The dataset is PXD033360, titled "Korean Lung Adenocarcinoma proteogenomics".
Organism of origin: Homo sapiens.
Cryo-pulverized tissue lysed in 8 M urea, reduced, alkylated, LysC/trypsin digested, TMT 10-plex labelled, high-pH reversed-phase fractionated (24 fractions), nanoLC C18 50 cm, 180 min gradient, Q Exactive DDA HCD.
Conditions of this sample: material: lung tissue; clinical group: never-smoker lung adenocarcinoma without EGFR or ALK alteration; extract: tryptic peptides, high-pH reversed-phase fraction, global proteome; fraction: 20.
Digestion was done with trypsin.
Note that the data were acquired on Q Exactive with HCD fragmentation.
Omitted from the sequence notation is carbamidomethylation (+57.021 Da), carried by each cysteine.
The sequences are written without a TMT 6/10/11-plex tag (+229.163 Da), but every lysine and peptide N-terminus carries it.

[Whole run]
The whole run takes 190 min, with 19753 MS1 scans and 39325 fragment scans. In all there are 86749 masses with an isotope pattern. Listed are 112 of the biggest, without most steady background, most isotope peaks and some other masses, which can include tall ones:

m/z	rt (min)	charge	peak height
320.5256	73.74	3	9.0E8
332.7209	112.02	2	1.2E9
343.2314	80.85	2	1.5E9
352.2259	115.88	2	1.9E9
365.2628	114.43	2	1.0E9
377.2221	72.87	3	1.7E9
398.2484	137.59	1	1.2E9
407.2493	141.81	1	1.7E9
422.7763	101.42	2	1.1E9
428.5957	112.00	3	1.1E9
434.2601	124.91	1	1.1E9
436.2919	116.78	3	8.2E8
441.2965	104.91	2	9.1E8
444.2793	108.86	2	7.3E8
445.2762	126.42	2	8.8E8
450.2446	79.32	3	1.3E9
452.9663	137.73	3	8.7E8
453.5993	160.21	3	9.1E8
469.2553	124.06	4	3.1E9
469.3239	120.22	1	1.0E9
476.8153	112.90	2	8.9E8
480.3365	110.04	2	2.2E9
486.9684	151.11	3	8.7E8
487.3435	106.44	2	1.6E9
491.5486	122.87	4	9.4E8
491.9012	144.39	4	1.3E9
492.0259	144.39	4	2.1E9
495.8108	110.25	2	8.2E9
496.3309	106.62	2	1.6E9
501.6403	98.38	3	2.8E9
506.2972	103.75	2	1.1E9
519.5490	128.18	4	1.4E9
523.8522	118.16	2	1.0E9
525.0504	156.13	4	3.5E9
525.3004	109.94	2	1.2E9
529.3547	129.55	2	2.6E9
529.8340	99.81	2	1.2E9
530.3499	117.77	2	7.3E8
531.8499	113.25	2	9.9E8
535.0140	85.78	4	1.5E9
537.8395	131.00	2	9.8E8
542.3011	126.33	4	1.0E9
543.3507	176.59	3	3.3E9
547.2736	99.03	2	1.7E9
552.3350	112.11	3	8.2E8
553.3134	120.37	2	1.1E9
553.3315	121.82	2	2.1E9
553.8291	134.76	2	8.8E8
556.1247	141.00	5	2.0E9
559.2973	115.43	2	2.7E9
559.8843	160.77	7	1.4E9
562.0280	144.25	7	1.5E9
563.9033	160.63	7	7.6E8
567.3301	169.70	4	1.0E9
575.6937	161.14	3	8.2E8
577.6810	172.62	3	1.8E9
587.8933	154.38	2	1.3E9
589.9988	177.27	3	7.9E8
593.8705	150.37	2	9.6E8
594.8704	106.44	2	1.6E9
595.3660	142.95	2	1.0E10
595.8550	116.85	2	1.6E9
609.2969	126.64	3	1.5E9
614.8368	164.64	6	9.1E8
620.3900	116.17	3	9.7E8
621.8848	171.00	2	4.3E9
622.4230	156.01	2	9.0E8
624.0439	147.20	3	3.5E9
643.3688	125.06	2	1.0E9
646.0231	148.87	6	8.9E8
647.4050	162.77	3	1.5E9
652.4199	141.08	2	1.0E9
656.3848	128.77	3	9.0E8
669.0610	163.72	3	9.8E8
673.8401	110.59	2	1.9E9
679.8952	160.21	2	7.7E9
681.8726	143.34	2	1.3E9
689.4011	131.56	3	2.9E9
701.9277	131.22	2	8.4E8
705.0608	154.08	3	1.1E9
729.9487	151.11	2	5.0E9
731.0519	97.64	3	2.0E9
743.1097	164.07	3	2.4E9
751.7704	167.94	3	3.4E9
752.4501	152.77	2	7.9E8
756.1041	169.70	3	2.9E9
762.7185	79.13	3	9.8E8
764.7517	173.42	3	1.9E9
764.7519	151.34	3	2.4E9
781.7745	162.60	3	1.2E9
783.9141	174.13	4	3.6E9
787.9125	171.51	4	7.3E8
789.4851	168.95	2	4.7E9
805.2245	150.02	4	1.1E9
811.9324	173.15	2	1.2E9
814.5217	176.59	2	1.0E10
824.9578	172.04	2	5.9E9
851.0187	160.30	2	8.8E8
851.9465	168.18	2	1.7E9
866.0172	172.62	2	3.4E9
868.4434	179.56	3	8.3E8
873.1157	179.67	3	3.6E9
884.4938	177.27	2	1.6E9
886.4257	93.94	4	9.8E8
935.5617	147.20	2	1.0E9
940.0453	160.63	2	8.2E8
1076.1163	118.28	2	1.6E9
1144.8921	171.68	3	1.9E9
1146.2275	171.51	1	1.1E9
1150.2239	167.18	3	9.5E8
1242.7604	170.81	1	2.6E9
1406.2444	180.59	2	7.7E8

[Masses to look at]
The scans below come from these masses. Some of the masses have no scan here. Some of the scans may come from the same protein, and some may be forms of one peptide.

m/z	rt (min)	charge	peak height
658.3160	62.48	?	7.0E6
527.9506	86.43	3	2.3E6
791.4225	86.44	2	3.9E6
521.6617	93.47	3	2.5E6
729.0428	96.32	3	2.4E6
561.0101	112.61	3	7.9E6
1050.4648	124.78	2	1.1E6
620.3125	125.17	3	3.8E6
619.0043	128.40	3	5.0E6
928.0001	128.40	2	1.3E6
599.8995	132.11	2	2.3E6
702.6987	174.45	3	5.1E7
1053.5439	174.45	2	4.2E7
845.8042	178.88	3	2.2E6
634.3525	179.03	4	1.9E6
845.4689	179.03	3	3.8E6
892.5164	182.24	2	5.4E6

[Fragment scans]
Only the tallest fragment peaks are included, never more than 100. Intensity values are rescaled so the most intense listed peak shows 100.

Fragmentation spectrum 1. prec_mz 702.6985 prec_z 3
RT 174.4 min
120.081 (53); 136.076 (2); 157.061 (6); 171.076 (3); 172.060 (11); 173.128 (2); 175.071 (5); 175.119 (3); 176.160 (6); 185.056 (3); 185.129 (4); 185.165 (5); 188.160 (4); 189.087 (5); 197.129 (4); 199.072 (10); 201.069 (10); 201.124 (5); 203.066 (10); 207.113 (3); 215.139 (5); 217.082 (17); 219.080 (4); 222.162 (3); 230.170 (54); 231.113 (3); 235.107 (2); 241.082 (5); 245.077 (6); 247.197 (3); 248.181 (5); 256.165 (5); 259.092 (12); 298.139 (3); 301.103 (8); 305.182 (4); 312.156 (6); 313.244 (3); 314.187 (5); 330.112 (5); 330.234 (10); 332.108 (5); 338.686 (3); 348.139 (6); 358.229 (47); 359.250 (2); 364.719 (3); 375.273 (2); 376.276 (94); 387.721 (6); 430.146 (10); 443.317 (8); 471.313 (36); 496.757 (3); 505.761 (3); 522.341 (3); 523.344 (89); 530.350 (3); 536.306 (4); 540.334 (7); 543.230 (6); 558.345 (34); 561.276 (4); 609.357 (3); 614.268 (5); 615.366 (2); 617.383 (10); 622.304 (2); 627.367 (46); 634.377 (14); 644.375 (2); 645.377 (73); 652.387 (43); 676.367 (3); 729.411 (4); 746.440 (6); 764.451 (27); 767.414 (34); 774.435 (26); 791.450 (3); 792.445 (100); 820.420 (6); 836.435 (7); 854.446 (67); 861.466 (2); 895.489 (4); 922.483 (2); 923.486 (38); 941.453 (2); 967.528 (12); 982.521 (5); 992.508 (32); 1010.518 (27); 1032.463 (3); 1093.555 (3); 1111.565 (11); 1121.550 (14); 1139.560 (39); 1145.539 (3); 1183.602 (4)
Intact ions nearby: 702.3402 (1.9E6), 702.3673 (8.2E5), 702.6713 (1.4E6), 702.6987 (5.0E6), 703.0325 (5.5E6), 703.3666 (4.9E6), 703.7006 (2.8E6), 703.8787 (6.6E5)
Fragment assignments: y1 at 376.276 | y2 at 523.344 | y3 at 652.387 | y4 at 767.414 | y5 at 854.446 | y6 at 967.528 | y8 at 1183.602 | b1 at 358.229 | b2 at 471.313 | b3 at 558.345 | b4 at 645.377 | b5 at 792.445 | b6 at 923.486 | b7 at 1010.518 | b8 at 1139.560 | y1-NH3 at 359.250 | y3-H2O at 634.377 | y5-H2O at 836.435 | b3-H2O at 540.334 | b4-H2O at 627.367 | b5-H2O at 774.435 | b7-H2O at 992.508 | b8-H2O at 1121.550 | a1 at 330.234 | a2 at 443.317 | a3 at 530.350 | a4 at 617.383 | a5 at 764.451 | a6 at 895.489 | a7 at 982.521 | a8 at 1111.565 | internal-SS-H2O at 157.061 | internal-IS-CO at 173.128 | internal-SS at 175.071 | internal-SD-H2O at 185.056 | internal-SE-CO at 189.087 | internal-SE-H2O at 199.072 | internal-MS-H2O at 201.069 | internal-IS at 201.124 | internal-SD at 203.066 | internal-SF-CO at 207.113 | internal-SE at 217.082 | internal-MS at 219.080 | internal-SF at 235.107 | internal-DE at 245.077 | internal-SDE at 332.108 | immonium F at 120.081 | tag ion at 230.170
Proposed peptides:
#1 QISSFMSEISDEFK | 0.99
From: Coatomer subunit gamma-1 (COPG1, Q9Y678)

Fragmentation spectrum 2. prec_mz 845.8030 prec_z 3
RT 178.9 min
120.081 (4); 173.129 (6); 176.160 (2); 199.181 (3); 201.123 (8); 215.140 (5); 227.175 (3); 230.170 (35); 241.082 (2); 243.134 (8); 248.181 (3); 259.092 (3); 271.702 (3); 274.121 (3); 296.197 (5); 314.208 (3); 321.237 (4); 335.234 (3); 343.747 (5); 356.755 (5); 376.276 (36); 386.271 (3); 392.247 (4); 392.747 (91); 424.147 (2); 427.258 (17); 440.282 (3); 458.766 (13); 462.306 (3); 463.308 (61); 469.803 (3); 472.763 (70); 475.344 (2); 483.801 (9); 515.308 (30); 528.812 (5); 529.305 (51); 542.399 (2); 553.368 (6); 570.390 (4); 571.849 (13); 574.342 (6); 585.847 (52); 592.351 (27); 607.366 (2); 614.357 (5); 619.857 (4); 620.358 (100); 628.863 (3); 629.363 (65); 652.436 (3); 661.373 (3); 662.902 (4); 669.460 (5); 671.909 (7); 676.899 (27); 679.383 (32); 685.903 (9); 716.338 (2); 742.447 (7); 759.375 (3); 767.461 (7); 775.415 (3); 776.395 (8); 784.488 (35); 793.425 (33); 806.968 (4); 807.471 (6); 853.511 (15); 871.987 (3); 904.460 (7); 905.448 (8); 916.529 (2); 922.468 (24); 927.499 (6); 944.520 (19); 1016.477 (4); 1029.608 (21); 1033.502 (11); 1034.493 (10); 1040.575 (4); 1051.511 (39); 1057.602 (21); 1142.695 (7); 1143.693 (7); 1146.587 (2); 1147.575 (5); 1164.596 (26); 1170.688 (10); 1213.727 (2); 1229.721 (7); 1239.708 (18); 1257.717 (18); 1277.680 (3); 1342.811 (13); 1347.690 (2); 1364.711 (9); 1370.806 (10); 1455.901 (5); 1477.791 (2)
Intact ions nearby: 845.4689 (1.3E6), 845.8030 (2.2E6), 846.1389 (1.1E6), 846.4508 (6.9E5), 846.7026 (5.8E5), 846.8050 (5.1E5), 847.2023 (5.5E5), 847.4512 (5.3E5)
Fragment assignments: y1 at 376.276 | y2 at 463.308 | y3 at 592.351 | y4 at 679.383 | y5 at 793.425 | y6 at 922.468 | y7 at 1051.511 | y8 at 1164.596 | y9 at 1277.680 | y10 at 1364.711 | y11 at 1477.791 | b1 at 386.271 | b3 at 570.390 | b4 at 669.460 | b4²⁺ at 335.234 | b5 at 784.488 | b5²⁺ at 392.747 | b6 at 944.520 | b6²⁺ at 472.763 | b7 at 1057.602 | b7²⁺ at 529.305 | b8 at 1170.688 | b8²⁺ at 585.847 | b9 at 1257.717 | b9²⁺ at 629.363 | b10 at 1370.806 | b10²⁺ at 685.903 | b11²⁺ at 742.447 | b12²⁺ at 806.968 | y3-H2O at 574.342 | y4-H2O at 661.373 | y5-H2O at 775.415 | y5-NH3 at 776.395 | y6-H2O at 904.460 | y6-NH3 at 905.448 | y7-H2O at 1033.502 | y7-NH3 at 1034.493 | y8-H2O at 1146.587 | y8-NH3 at 1147.575 | y10-NH3 at 1347.690 | b2-NH3 at 440.282 | b3-NH3 at 553.368 | b4-NH3 at 652.436 | b5-NH3 at 767.461 | b6-NH3 at 927.499 | b7-NH3 at 1040.575 | b9-H2O at 1239.708 | b9-H2O²⁺ at 620.358 | b10-H2O²⁺ at 676.899 | a3 at 542.399 | a6 at 916.529 | a7 at 1029.608 | a8 at 1142.695 | a9 at 1229.721 | a10 at 1342.811 | internal-IS-CO at 173.129 | internal-II-CO at 199.181 | internal-IS at 201.123 | internal-IE-CO at 215.140 | internal-II at 227.175 | internal-EE-H2O at 241.082 | internal-IE at 243.134 | internal-EE at 259.092 | internal-CI at 274.121 | internal-IIS-H2O at 296.197 | internal-IIS at 314.208 | tag ion at 230.170 | b12²⁺ iso1 at 807.471 | a8 iso1 at 1143.693
Proposed peptides:
#1 RAIVDCIISIIEENSESK selected as M+1 | 0.99
From: Coatomer subunit gamma-1 (COPG1, Q9Y678)

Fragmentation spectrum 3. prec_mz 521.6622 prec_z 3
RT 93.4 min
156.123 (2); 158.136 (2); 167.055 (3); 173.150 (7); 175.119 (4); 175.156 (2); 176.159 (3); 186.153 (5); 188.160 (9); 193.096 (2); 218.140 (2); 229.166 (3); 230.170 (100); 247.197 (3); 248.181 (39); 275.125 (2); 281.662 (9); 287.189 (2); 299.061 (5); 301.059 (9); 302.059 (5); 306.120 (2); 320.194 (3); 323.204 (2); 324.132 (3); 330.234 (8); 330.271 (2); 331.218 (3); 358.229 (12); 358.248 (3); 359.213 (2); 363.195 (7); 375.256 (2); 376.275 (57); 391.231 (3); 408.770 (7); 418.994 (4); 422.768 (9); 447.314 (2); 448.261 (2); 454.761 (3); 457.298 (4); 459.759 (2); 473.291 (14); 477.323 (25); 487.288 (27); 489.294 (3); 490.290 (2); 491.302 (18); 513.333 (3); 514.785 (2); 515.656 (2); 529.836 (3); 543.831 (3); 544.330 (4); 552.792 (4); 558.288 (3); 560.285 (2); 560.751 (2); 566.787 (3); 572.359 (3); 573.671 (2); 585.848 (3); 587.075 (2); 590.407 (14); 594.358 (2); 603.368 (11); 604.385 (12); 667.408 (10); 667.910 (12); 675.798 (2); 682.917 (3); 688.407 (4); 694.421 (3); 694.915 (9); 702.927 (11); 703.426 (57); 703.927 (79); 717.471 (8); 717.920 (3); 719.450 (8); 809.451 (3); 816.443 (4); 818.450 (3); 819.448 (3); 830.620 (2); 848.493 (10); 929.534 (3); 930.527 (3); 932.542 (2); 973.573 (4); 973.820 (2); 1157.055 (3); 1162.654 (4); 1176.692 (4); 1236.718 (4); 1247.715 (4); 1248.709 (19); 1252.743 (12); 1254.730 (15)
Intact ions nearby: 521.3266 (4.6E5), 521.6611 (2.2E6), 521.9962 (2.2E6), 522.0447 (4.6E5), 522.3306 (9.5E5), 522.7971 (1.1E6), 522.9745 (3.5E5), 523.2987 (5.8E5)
Fragment assignments: y1 at 376.275 | y2 at 477.323 | y3 at 590.407 | y4 at 719.450 | y5 at 848.493 | b1 at 358.229 | b2²⁺ at 358.248 | b3²⁺ at 422.768 | b4 at 973.573 | b4²⁺ at 487.288 | b5²⁺ at 543.831 | b6²⁺ at 594.358 | b6-NH3²⁺ at 585.848 | a1 at 330.234 | p-H2O³⁺ at 515.656 | tag ion at 230.170 | b5²⁺ iso1 at 544.330
Proposed peptides:
#1 QKEEITK | 0.95
From: Coiled-coil domain-containing protein 22 (CCDC22, O60826)

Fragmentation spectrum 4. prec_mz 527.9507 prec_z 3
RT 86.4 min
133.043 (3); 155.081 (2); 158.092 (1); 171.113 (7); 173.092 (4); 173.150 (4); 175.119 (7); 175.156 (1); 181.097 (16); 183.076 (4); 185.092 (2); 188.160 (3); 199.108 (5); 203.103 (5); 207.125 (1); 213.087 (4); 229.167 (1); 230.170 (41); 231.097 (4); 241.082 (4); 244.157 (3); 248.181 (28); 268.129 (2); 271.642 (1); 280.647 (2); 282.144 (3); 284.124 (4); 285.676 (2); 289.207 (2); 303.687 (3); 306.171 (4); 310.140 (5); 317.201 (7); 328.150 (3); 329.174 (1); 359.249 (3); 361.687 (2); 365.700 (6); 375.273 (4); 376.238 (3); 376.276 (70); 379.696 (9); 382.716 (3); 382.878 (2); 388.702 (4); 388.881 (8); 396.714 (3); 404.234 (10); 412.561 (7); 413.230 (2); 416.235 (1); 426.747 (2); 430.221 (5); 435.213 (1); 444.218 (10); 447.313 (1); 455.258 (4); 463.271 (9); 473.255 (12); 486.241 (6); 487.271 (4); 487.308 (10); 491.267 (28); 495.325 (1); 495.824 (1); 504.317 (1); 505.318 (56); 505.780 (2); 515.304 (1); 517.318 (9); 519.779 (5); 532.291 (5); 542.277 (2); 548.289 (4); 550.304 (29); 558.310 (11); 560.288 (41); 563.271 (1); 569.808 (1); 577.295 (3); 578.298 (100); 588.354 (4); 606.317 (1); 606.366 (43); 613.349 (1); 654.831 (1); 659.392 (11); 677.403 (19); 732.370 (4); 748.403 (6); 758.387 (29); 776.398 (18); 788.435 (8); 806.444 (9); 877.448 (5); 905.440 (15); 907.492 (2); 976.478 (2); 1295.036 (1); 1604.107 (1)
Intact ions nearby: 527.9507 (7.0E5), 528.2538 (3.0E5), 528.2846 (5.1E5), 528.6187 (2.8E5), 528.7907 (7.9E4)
Fragment assignments: y1 at 376.276 | y2 at 505.318 | y3 at 606.366 | y3²⁺ at 303.687 | y4 at 677.403 | y5 at 806.444 | y6 at 907.492 | b1 at 317.201 | b2 at 404.234 | b3 at 491.267 | b4 at 578.298 | b6 at 776.398 | b7 at 905.440 | b8 at 976.478 | y1-NH3 at 359.249 | y2-H2O at 487.308 | y2-H2O²⁺ at 244.157 | y3-H2O at 588.354 | y4-H2O at 659.392 | y5-H2O at 788.435 | b3-H2O at 473.255 | b4-H2O at 560.288 | b6-H2O at 758.387 | a1 at 289.207 | a2 at 376.238 | a3 at 463.271 | a4 at 550.304 | a6 at 748.403 | a7 at 877.448 | internal-AT-H2O at 155.081 | internal-PT-CO at 171.113 | internal-AT at 173.092 | internal-PT-H2O at 181.097 | internal-SP at 185.092 | internal-PT at 199.108 | internal-TE-CO at 203.103 | internal-TE-H2O at 213.087 | internal-TE at 231.097 | internal-PTE-H2O at 310.140 | internal-PTE at 328.150 | tag ion at 230.170
Proposed peptides:
#1 SSSSPTEATEK | 0.99
From: C-type mannose receptor 2 (MRC2, Q9UBG0)

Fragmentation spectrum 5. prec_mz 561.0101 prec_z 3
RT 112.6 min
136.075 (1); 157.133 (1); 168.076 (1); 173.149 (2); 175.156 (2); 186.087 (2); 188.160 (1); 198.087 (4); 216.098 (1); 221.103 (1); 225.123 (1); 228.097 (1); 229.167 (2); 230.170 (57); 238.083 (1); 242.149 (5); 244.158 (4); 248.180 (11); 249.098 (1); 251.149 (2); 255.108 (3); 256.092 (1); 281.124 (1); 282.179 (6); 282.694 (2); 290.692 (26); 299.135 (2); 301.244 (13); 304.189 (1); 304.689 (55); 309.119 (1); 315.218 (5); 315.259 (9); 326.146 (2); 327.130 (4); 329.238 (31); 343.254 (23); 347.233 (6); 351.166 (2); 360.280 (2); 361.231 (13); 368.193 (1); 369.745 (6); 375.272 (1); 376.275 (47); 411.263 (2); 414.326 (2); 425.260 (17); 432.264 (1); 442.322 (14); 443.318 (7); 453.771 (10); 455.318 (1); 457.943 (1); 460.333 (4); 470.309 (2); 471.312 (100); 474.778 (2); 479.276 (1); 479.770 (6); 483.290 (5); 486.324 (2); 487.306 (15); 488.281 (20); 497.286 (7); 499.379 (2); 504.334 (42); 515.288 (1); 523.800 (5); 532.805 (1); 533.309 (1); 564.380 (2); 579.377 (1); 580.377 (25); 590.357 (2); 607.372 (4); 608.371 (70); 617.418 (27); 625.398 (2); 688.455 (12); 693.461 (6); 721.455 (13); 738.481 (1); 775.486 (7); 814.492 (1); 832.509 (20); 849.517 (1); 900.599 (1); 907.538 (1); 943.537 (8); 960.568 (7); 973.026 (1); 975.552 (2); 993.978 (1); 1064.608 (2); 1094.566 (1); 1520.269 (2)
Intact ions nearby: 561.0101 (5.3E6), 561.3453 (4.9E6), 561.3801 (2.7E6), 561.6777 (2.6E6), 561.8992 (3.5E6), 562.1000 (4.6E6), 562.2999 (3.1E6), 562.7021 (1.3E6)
Fragment assignments: y1 at 376.275 | y2 at 504.334 | y3 at 617.418 | y4 at 688.455 | y5 at 775.486 | y6 at 832.509 | y7 at 960.568 | b1 at 343.254 | b2 at 471.312 | b3 at 608.371 | b3²⁺ at 304.689 | b4 at 721.455 | b4²⁺ at 361.231 | b5 at 849.517 | b5²⁺ at 425.260 | b6²⁺ at 453.771 | b7²⁺ at 497.286 | b8 at 1064.608 | b8²⁺ at 532.805 | y2-H2O at 486.324 | y2-NH3 at 487.306 | y2-NH3²⁺ at 244.158 | y6-H2O at 814.492 | y7-NH3 at 943.537 | b3-H2O at 590.357 | b7-H2O at 975.552 | b7-H2O²⁺ at 488.281 | b8-H2O²⁺ at 523.800 | a1 at 315.259 | a2 at 443.318 | a3 at 580.377 | a4 at 693.461 | internal-QG at 186.087 | internal-GSA-H2O at 198.087 | internal-GSA at 216.098 | internal-LQ at 242.149 | internal-HL at 251.149 | tag ion at 230.170 | b8²⁺ iso1 at 533.309
Proposed peptides:
#1 LQHLQGSALQK | 0.99
From: Coiled-coil domain-containing protein 22 (CCDC22, O60826)

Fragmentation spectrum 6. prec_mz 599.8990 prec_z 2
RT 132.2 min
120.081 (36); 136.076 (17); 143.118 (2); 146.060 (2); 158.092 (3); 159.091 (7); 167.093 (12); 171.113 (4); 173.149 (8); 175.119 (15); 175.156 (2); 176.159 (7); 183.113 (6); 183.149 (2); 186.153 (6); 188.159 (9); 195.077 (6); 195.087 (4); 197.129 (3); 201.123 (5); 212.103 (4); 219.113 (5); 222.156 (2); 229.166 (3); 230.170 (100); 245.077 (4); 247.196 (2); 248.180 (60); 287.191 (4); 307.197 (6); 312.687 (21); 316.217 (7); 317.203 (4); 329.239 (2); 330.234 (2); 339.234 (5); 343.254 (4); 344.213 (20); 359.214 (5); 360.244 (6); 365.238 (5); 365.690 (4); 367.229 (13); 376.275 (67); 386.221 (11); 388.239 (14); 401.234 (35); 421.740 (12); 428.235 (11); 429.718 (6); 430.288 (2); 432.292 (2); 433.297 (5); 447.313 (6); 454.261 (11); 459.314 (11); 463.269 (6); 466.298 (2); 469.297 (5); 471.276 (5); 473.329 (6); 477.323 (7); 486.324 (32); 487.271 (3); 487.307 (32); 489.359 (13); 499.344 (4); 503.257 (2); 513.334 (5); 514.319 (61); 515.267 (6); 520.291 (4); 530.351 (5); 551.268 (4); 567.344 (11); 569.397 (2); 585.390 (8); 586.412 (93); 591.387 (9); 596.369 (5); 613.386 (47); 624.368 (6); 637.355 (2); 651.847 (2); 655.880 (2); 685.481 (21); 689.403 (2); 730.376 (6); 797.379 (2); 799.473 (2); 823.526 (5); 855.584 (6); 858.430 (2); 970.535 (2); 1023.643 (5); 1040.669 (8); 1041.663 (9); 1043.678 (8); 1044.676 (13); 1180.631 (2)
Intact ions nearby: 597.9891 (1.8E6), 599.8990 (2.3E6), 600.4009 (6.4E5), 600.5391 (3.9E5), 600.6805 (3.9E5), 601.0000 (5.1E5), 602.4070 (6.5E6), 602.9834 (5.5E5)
Fragment assignments: y1 at 376.275 | y2 at 489.359 | y3 at 586.412 | y4 at 685.481 | y6 at 855.584 | b1 at 344.213 | b2 at 401.234 | b3 at 514.319 | b4 at 613.386 | b6 at 823.526 | a1 at 316.217 | a3 at 486.324 | a4 at 585.390 | p-NH3²⁺ at 591.387 | tag ion at 230.170
Proposed peptides:
#1 NGIVPLK | 0.95
From: N-acylneuraminate-9-phosphatase (NANP, Q8TBE9)

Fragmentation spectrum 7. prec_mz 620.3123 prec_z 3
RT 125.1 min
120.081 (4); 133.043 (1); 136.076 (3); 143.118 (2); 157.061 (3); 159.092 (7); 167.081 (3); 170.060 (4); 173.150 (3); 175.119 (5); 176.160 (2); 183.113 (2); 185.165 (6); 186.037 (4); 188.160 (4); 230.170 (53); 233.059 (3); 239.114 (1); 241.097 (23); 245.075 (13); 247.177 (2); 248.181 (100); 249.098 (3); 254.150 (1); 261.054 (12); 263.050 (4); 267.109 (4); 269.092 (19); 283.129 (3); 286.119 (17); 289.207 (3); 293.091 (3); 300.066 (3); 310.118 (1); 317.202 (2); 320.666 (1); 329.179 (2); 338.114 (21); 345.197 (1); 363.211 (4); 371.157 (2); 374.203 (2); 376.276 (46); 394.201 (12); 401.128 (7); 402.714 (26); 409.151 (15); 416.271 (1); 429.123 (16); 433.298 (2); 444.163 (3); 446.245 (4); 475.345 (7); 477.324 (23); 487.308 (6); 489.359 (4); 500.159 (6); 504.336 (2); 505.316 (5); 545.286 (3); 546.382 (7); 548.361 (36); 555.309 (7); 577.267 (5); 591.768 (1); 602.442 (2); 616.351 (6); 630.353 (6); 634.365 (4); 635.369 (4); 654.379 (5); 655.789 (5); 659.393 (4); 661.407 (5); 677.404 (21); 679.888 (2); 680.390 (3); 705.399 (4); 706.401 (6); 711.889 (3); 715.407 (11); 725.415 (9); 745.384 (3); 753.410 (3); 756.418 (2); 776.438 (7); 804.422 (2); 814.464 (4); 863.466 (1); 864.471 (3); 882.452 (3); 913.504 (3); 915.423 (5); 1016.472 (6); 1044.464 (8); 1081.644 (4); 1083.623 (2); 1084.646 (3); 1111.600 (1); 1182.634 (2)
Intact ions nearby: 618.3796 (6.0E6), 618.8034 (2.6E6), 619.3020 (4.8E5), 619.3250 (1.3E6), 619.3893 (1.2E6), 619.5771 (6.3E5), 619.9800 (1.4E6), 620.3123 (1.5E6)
Fragment assignments: y1 at 376.276 | y2 at 475.345 | y3 at 546.382 | y4 at 661.407 | y5 at 776.438 | b3 at 545.286 | immonium F at 120.081 | immonium W at 159.092 | tag ion at 230.170
Proposed peptides:
#1 NSNM[Oxidation]GFWDDAVK selected as M+1 | 0.65
From: GRB10-interacting GYF protein 2 (GIGYF2, Q6Y7W6), if the peptide is right

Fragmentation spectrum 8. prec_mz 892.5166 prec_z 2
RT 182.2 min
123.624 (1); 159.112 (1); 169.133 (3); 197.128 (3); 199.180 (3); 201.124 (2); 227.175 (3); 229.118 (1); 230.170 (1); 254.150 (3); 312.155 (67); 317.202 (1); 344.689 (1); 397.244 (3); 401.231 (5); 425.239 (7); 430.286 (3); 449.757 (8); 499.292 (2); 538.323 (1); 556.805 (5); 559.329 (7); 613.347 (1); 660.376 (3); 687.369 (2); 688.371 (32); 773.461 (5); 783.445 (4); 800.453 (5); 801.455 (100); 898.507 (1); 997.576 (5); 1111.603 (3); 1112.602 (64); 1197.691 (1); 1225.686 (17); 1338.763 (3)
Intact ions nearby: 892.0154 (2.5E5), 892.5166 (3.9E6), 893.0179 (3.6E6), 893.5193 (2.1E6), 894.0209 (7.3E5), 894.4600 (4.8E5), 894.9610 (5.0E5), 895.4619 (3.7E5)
Fragment assignments: b1 at 317.202 | b2 at 430.286 | b3 at 559.329 | b4 at 688.371 | b5 at 801.455 | b6 at 898.507 | b7 at 997.576 | b8 at 1112.602 | b9 at 1225.686 | b10 at 1338.763 | b5-H2O at 783.445 | a4 at 660.376 | a5 at 773.461 | a9 at 1197.691 | internal-PV-CO at 169.133 | internal-PV at 197.128 | internal-II-CO at 199.180 | internal-DI-CO at 201.124 | internal-II at 227.175 | internal-DI at 229.118 | internal-PVD at 312.155 | internal-LPVD at 425.239 | internal-PVDII at 538.323 | tag ion at 230.170
Proposed peptides:
#1 SLEELPVDIILASVG | 0.99
From: Coatomer subunit gamma-1 (COPG1, Q9Y678)

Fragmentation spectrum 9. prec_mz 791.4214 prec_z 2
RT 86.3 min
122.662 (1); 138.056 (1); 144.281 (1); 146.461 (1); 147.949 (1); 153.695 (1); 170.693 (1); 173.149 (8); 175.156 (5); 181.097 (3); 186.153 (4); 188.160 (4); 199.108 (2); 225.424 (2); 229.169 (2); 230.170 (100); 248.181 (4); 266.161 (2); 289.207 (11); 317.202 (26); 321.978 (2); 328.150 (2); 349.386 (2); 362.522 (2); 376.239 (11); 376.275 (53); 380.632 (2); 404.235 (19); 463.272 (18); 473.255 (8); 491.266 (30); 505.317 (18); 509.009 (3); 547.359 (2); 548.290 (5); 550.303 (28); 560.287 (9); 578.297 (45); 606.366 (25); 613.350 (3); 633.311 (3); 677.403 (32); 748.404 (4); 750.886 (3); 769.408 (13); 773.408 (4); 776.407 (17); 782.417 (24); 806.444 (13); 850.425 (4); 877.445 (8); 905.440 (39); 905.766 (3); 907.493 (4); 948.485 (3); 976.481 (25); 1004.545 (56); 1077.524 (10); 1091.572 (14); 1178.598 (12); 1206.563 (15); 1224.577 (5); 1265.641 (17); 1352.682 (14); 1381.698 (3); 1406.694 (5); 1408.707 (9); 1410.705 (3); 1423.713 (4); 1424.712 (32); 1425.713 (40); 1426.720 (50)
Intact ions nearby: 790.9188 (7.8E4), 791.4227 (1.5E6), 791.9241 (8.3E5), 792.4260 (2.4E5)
Same neutral mass as scan 4, in a different charge state and at about the same time. Recurring here: scan 4's b7, b8, y1, y2, y3, y4, y5 and y6.
Fragment assignments: y1 at 376.275 | y2 at 505.317 | y3 at 606.366 | y4 at 677.403 | y5 at 806.444 | y6 at 907.493 | y7 at 1004.545 | y8 at 1091.572 | y10 at 1265.641 | b1 at 317.202 | b2 at 404.235 | b3 at 491.266 | b4 at 578.297 | b7 at 905.440 | b8 at 976.481 | b9 at 1077.524 | b10 at 1206.563 | b3-H2O at 473.255 | b4-H2O at 560.287 | a1 at 289.207 | a2 at 376.239 | a3 at 463.272 | a4 at 550.303 | a7 at 877.445 | a8 at 948.485 | p-H2O²⁺ at 782.417 | internal-PT-H2O at 181.097 | internal-PT at 199.108 | internal-PTE at 328.150 | tag ion at 230.170
Proposed peptides:
#1 SSSSPTEATEK | 0.99
From: C-type mannose receptor 2 (MRC2, Q9UBG0)

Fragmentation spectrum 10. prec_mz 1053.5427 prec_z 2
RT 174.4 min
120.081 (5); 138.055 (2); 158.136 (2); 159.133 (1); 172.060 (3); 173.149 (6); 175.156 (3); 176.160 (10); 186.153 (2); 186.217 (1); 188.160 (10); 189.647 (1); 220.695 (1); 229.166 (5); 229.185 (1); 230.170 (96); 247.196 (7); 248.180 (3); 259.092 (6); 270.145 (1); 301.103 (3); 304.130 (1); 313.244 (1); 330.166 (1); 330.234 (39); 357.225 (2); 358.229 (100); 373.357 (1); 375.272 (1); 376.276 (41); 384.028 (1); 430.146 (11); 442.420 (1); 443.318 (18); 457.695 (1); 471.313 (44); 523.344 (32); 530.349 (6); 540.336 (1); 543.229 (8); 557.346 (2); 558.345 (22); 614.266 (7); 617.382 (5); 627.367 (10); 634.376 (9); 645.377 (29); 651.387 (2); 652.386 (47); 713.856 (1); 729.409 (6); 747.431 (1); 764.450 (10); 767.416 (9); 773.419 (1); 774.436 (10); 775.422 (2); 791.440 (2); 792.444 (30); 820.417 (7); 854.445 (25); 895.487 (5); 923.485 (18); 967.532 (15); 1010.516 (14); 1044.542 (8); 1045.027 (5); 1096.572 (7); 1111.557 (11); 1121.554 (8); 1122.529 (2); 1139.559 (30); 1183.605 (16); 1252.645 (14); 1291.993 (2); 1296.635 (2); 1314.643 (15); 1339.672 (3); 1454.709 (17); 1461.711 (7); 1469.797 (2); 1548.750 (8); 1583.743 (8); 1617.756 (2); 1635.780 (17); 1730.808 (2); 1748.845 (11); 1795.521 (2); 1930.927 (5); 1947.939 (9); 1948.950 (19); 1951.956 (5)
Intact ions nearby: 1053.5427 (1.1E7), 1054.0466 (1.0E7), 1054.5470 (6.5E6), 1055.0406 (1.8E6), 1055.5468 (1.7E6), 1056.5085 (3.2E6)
The same neutral mass as scan 1, in a different charge state and at about the same time. The peaks in common include that scan's b8, y1, y2, y3, y4, y5, y6 and y8.
Fragment assignments: y1 at 376.276 | y2 at 523.344 | y3 at 652.386 | y4 at 767.416 | y5 at 854.445 | y6 at 967.532 | y7 at 1096.572 | y8 at 1183.605 | y9 at 1314.643 | y10 at 1461.711 | y11 at 1548.750 | y12 at 1635.780 | y13 at 1748.845 | b1 at 358.229 | b2 at 471.313 | b3 at 558.345 | b4 at 645.377 | b5 at 792.444 | b6 at 923.485 | b7 at 1010.516 | b8 at 1139.559 | b9 at 1252.645 | b10 at 1339.672 | b11 at 1454.709 | b12 at 1583.743 | b13 at 1730.808 | y3-H2O at 634.376 | y9-H2O at 1296.635 | y12-H2O at 1617.756 | b3-H2O at 540.336 | b4-H2O at 627.367 | b5-H2O at 774.436 | b5-NH3 at 775.422 | b8-H2O at 1121.554 | b8-NH3 at 1122.529 | a1 at 330.234 | a2 at 443.318 | a3 at 530.349 | a4 at 617.382 | a5 at 764.450 | a6 at 895.487 | a8 at 1111.557 | p-H2O²⁺ at 1044.542 | p-NH3²⁺ at 1045.027 | internal-SEI at 330.166 | immonium F at 120.081 | tag ion at 230.170
Proposed peptides:
#1 QISSFMSEISDEFK | 0.99
From: Coatomer subunit gamma-1 (COPG1, Q9Y678)

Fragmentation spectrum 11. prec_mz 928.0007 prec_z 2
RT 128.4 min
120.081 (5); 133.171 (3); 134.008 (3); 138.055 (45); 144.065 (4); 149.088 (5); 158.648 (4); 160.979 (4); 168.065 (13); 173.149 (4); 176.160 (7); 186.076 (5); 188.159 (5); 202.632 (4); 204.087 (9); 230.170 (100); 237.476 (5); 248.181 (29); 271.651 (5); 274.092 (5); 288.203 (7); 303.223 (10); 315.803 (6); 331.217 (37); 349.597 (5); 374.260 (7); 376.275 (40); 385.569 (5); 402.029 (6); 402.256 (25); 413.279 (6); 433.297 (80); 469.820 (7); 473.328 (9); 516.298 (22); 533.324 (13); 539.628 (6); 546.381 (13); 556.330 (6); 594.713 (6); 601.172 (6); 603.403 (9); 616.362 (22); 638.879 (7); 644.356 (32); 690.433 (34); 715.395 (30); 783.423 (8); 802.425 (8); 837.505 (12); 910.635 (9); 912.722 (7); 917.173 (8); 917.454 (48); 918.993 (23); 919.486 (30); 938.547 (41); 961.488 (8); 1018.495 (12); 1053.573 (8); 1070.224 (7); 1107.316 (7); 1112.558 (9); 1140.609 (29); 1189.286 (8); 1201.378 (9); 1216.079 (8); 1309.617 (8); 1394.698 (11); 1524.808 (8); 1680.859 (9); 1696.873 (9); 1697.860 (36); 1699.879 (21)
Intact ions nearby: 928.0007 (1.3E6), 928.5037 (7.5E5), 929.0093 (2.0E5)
Fragment assignments: y1 at 376.275 | y2 at 433.297 | y3 at 546.381 | y4 at 603.403 | y5 at 690.433 | y6 at 837.505 | y7 at 938.547 | y8 at 1053.573 | y9 at 1140.609 | b1 at 331.217 | b2 at 402.256 | b3 at 516.298 | b4 at 644.356 | b5 at 715.395 | b6 at 802.425 | b7 at 917.454 | b8 at 1018.495 | b11 at 1309.617 | a1 at 303.223 | a2 at 374.260 | a4 at 616.362 | p-H2O²⁺ at 918.993 | p-NH3²⁺ at 919.486 | immonium F at 120.081 | tag ion at 230.170
Proposed peptides:
#1 TANQASDTFSGIGK | 0.99
From: Adipogenesis regulatory factor (ADIRF, Q15847)

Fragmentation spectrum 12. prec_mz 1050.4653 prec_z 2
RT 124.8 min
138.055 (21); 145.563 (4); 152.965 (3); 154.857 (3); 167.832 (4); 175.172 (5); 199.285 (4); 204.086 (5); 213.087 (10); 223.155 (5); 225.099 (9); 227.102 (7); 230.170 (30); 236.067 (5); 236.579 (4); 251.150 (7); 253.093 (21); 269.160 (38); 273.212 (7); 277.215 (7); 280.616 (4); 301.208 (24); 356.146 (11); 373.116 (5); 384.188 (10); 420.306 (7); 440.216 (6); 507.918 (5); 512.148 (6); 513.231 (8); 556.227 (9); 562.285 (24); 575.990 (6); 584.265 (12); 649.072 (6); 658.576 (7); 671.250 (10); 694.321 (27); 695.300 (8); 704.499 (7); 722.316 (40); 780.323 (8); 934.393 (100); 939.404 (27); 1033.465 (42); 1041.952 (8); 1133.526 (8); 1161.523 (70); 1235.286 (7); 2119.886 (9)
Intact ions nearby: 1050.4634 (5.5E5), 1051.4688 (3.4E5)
Fragment assignments: y2 at 269.160 | y3 at 384.188 | y4 at 513.231 | y5 at 584.265 | y8 at 939.404 | b1 at 301.208 | b3 at 562.285 | b4 at 722.316 | b6 at 934.393 | b7 at 1033.465 | b8 at 1161.523 | y2-H2O at 251.150 | y6-H2O at 695.300 | a1 at 273.212 | a4 at 694.321 | a8 at 1133.526 | p-NH3²⁺ at 1041.952 | internal-PD at 213.087 | internal-DH-CO at 225.099 | internal-PE at 227.102 | internal-DH at 253.093 | internal-PEE at 356.146 | internal-CPD at 373.116 | internal-PDVQ at 440.216 | internal-PEEAE at 556.227 | internal-PEEAED at 671.250 | tag ion at 230.170
Proposed peptides:
#1 ATCCPDVQPEEAEDHL | 0.99
From: GEM-interacting protein (GMIP, Q9P107)

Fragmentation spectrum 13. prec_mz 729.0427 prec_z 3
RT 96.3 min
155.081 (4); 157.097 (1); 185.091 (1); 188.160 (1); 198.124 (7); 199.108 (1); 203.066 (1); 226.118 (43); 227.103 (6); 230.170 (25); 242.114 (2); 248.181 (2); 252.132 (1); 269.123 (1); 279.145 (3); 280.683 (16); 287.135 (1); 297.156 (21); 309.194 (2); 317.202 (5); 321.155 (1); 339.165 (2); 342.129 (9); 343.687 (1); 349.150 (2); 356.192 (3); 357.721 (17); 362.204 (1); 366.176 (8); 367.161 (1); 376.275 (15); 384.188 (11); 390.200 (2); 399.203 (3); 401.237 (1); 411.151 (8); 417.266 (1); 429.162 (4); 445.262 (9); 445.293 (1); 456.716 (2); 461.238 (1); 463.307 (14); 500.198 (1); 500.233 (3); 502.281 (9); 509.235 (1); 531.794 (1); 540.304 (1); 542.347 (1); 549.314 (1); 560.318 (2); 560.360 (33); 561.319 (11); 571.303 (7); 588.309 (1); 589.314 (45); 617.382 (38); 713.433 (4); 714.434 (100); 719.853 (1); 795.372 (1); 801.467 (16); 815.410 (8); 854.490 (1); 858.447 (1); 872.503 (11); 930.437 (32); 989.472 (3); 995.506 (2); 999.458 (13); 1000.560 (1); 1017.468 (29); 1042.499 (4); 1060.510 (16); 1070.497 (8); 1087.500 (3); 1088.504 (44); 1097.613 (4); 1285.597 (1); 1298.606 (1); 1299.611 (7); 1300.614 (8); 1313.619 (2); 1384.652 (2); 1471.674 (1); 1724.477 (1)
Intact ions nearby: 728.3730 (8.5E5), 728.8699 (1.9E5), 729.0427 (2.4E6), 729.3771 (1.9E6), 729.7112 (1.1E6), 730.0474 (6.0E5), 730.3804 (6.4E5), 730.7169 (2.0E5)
Fragment assignments: y1 at 376.275 | y2 at 463.307 | y3 at 560.360 | y3²⁺ at 280.683 | y4 at 617.382 | y4²⁺ at 309.194 | y5 at 714.434 | y5²⁺ at 357.721 | y6 at 801.467 | y6²⁺ at 401.237 | y7 at 872.503 | y8 at 1000.560 | y9 at 1097.613 | y9²⁺ at 549.314 | b1 at 317.202 | b2 at 445.262 | b3 at 502.281 | b4 at 589.314 | b6 at 815.410 | b7 at 930.437 | b8 at 1017.468 | b9 at 1088.504 | b11 at 1313.619 | b12 at 1384.652 | b13 at 1471.674 | y2-H2O at 445.293 | y3-H2O at 542.347 | y7-H2O at 854.490 | y9-H2O²⁺ at 540.304 | b4-H2O at 571.303 | b8-H2O at 999.458 | b9-H2O at 1070.497 | a2 at 417.266 | a4 at 561.319 | a8 at 989.472 | a9 at 1060.510 | internal-PG at 155.081 | internal-SP-CO at 157.097 | internal-SP at 185.091 | internal-PQ-CO at 198.124 | internal-PE-CO at 199.108 | internal-DS at 203.066 | internal-PQ at 226.118 | internal-PE at 227.103 | internal-GSP at 242.114 | internal-PGP at 252.132 | internal-QAS-H2O at 269.123 | internal-QAS at 287.135 | internal-APQ at 297.156 | internal-SPGP at 339.165 | internal-PED at 342.129 | internal-SAPQ at 384.188 | internal-SPED at 429.162 | internal-PEDSA at 500.198 | tag ion at 230.170
Proposed peptides:
#1 SQGSPEDSAPQASPGPSK | 0.99
From: GEM-interacting protein (GMIP, Q9P107)

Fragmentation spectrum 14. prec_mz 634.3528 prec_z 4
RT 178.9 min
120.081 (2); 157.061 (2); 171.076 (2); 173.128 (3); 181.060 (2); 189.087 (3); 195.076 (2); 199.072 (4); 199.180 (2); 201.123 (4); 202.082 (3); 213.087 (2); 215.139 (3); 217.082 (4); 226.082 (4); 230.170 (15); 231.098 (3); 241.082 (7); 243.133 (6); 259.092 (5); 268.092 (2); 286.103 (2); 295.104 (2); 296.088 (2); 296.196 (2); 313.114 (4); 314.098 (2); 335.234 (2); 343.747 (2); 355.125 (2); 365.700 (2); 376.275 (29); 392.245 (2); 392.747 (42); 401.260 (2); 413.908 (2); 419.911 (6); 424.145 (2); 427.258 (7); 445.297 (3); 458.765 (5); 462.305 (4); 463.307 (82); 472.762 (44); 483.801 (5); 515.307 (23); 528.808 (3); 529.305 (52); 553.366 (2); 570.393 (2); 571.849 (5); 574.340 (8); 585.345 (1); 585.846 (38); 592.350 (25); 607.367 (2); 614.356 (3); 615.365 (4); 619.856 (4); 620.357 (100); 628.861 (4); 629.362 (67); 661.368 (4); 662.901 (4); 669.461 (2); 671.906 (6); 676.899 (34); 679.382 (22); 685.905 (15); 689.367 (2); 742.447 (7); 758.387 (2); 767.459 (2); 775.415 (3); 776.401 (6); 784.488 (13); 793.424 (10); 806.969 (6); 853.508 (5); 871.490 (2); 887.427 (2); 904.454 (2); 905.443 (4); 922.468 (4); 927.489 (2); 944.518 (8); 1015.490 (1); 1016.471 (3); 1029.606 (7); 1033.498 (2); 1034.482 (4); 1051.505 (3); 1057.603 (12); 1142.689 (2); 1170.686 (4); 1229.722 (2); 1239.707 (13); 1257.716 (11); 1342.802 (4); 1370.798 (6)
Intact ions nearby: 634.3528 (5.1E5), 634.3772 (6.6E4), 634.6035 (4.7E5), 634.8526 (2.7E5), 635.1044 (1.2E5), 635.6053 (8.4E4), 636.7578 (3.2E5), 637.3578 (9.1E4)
Fragment assignments: y1 at 376.275 | y2 at 463.307 | y3 at 592.350 | y4 at 679.382 | y5 at 793.424 | y6 at 922.468 | y7 at 1051.505 | b3 at 570.393 | b4 at 669.461 | b4²⁺ at 335.234 | b5 at 784.488 | b5²⁺ at 392.747 | b6 at 944.518 | b6²⁺ at 472.762 | b7 at 1057.603 | b7²⁺ at 529.305 | b8 at 1170.686 | b8²⁺ at 585.846 | b9 at 1257.716 | b9²⁺ at 629.362 | b10 at 1370.798 | b10²⁺ at 685.905 | b11²⁺ at 742.447 | b12²⁺ at 806.969 | b13²⁺ at 871.490 | y2-H2O at 445.297 | y3-H2O at 574.340 | y4-H2O at 661.368 | y5-H2O at 775.415 | y5-NH3 at 776.401 | y6-H2O at 904.454 | y6-NH3 at 905.443 | y7-H2O at 1033.498 | y7-NH3 at 1034.482 | b3-NH3 at 553.366 | b5-NH3 at 767.459 | b6-NH3 at 927.489 | b9-H2O at 1239.707 | b9-H2O²⁺ at 620.357 | b10-H2O²⁺ at 676.899 | a7 at 1029.606 | a8 at 1142.689 | a9 at 1229.722 | a10 at 1342.802 | internal-IS-CO at 173.128 | internal-SE-CO at 189.087 | internal-SE-H2O at 199.072 | internal-IS at 201.123 | internal-NS at 202.082 | internal-IE-CO at 215.139 | internal-SE at 217.082 | internal-EE-CO at 231.098 | internal-EE-H2O at 241.082 | internal-IE at 243.133 | internal-EE at 259.092 | tag ion at 230.170
Proposed peptides:
#1 RAIVDCIISIIEENSESK | 0.99
From: Coatomer subunit gamma-1 (COPG1, Q9Y678)

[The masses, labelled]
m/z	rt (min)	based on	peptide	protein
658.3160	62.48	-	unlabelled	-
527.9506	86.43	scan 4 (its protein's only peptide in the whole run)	SSSSPTEATEK	MRC2 (rests on one peptide)
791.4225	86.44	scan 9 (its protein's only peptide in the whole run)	SSSSPTEATEK	MRC2 (rests on one peptide)
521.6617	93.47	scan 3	QKEEITK	CCDC22
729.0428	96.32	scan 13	SQGSPEDSAPQASPGPSK	GMIP
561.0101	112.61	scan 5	LQHLQGSALQK	CCDC22
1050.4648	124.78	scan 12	ATCCPDVQPEEAEDHL	GMIP
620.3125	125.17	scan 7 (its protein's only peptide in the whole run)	NSNM[Oxidation]GFWDDAVK selected as M+1 (uncertain)	GIGYF2, if the peptide is right (rests on one peptide)
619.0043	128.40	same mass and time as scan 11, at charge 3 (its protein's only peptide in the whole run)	TANQASDTFSGIGK	ADIRF (rests on one peptide)
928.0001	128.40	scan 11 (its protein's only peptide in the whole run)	TANQASDTFSGIGK	ADIRF (rests on one peptide)
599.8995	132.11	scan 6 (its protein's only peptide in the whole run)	NGIVPLK	NANP (rests on one peptide)
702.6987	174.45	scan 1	QISSFMSEISDEFK	COPG1
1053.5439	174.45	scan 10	QISSFMSEISDEFK	COPG1
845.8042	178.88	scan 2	RAIVDCIISIIEENSESK selected as M+1	COPG1
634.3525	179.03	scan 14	RAIVDCIISIIEENSESK	COPG1
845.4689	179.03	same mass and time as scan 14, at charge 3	RAIVDCIISIIEENSESK	COPG1
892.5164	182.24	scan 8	SLEELPVDIILASVG	COPG1

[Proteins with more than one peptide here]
- Scans 1, 2, 8, 10 and 14: 3 peptides of Coatomer subunit gamma-1 (COPG1, Q9Y678). These scans cover residues 363-376, 415-432 and 860-874 of its 874 residues.
- Scans 3 and 5: 2 peptides of Coiled-coil domain-containing protein 22 (CCDC22, O60826). These scans cover residues 152-162 and 507-513 of its 627 residues.
- Scans 12 and 13: 2 peptides of GEM-interacting protein (GMIP, Q9P107). These scans cover residues 231-248 and 955-970 of its 970 residues.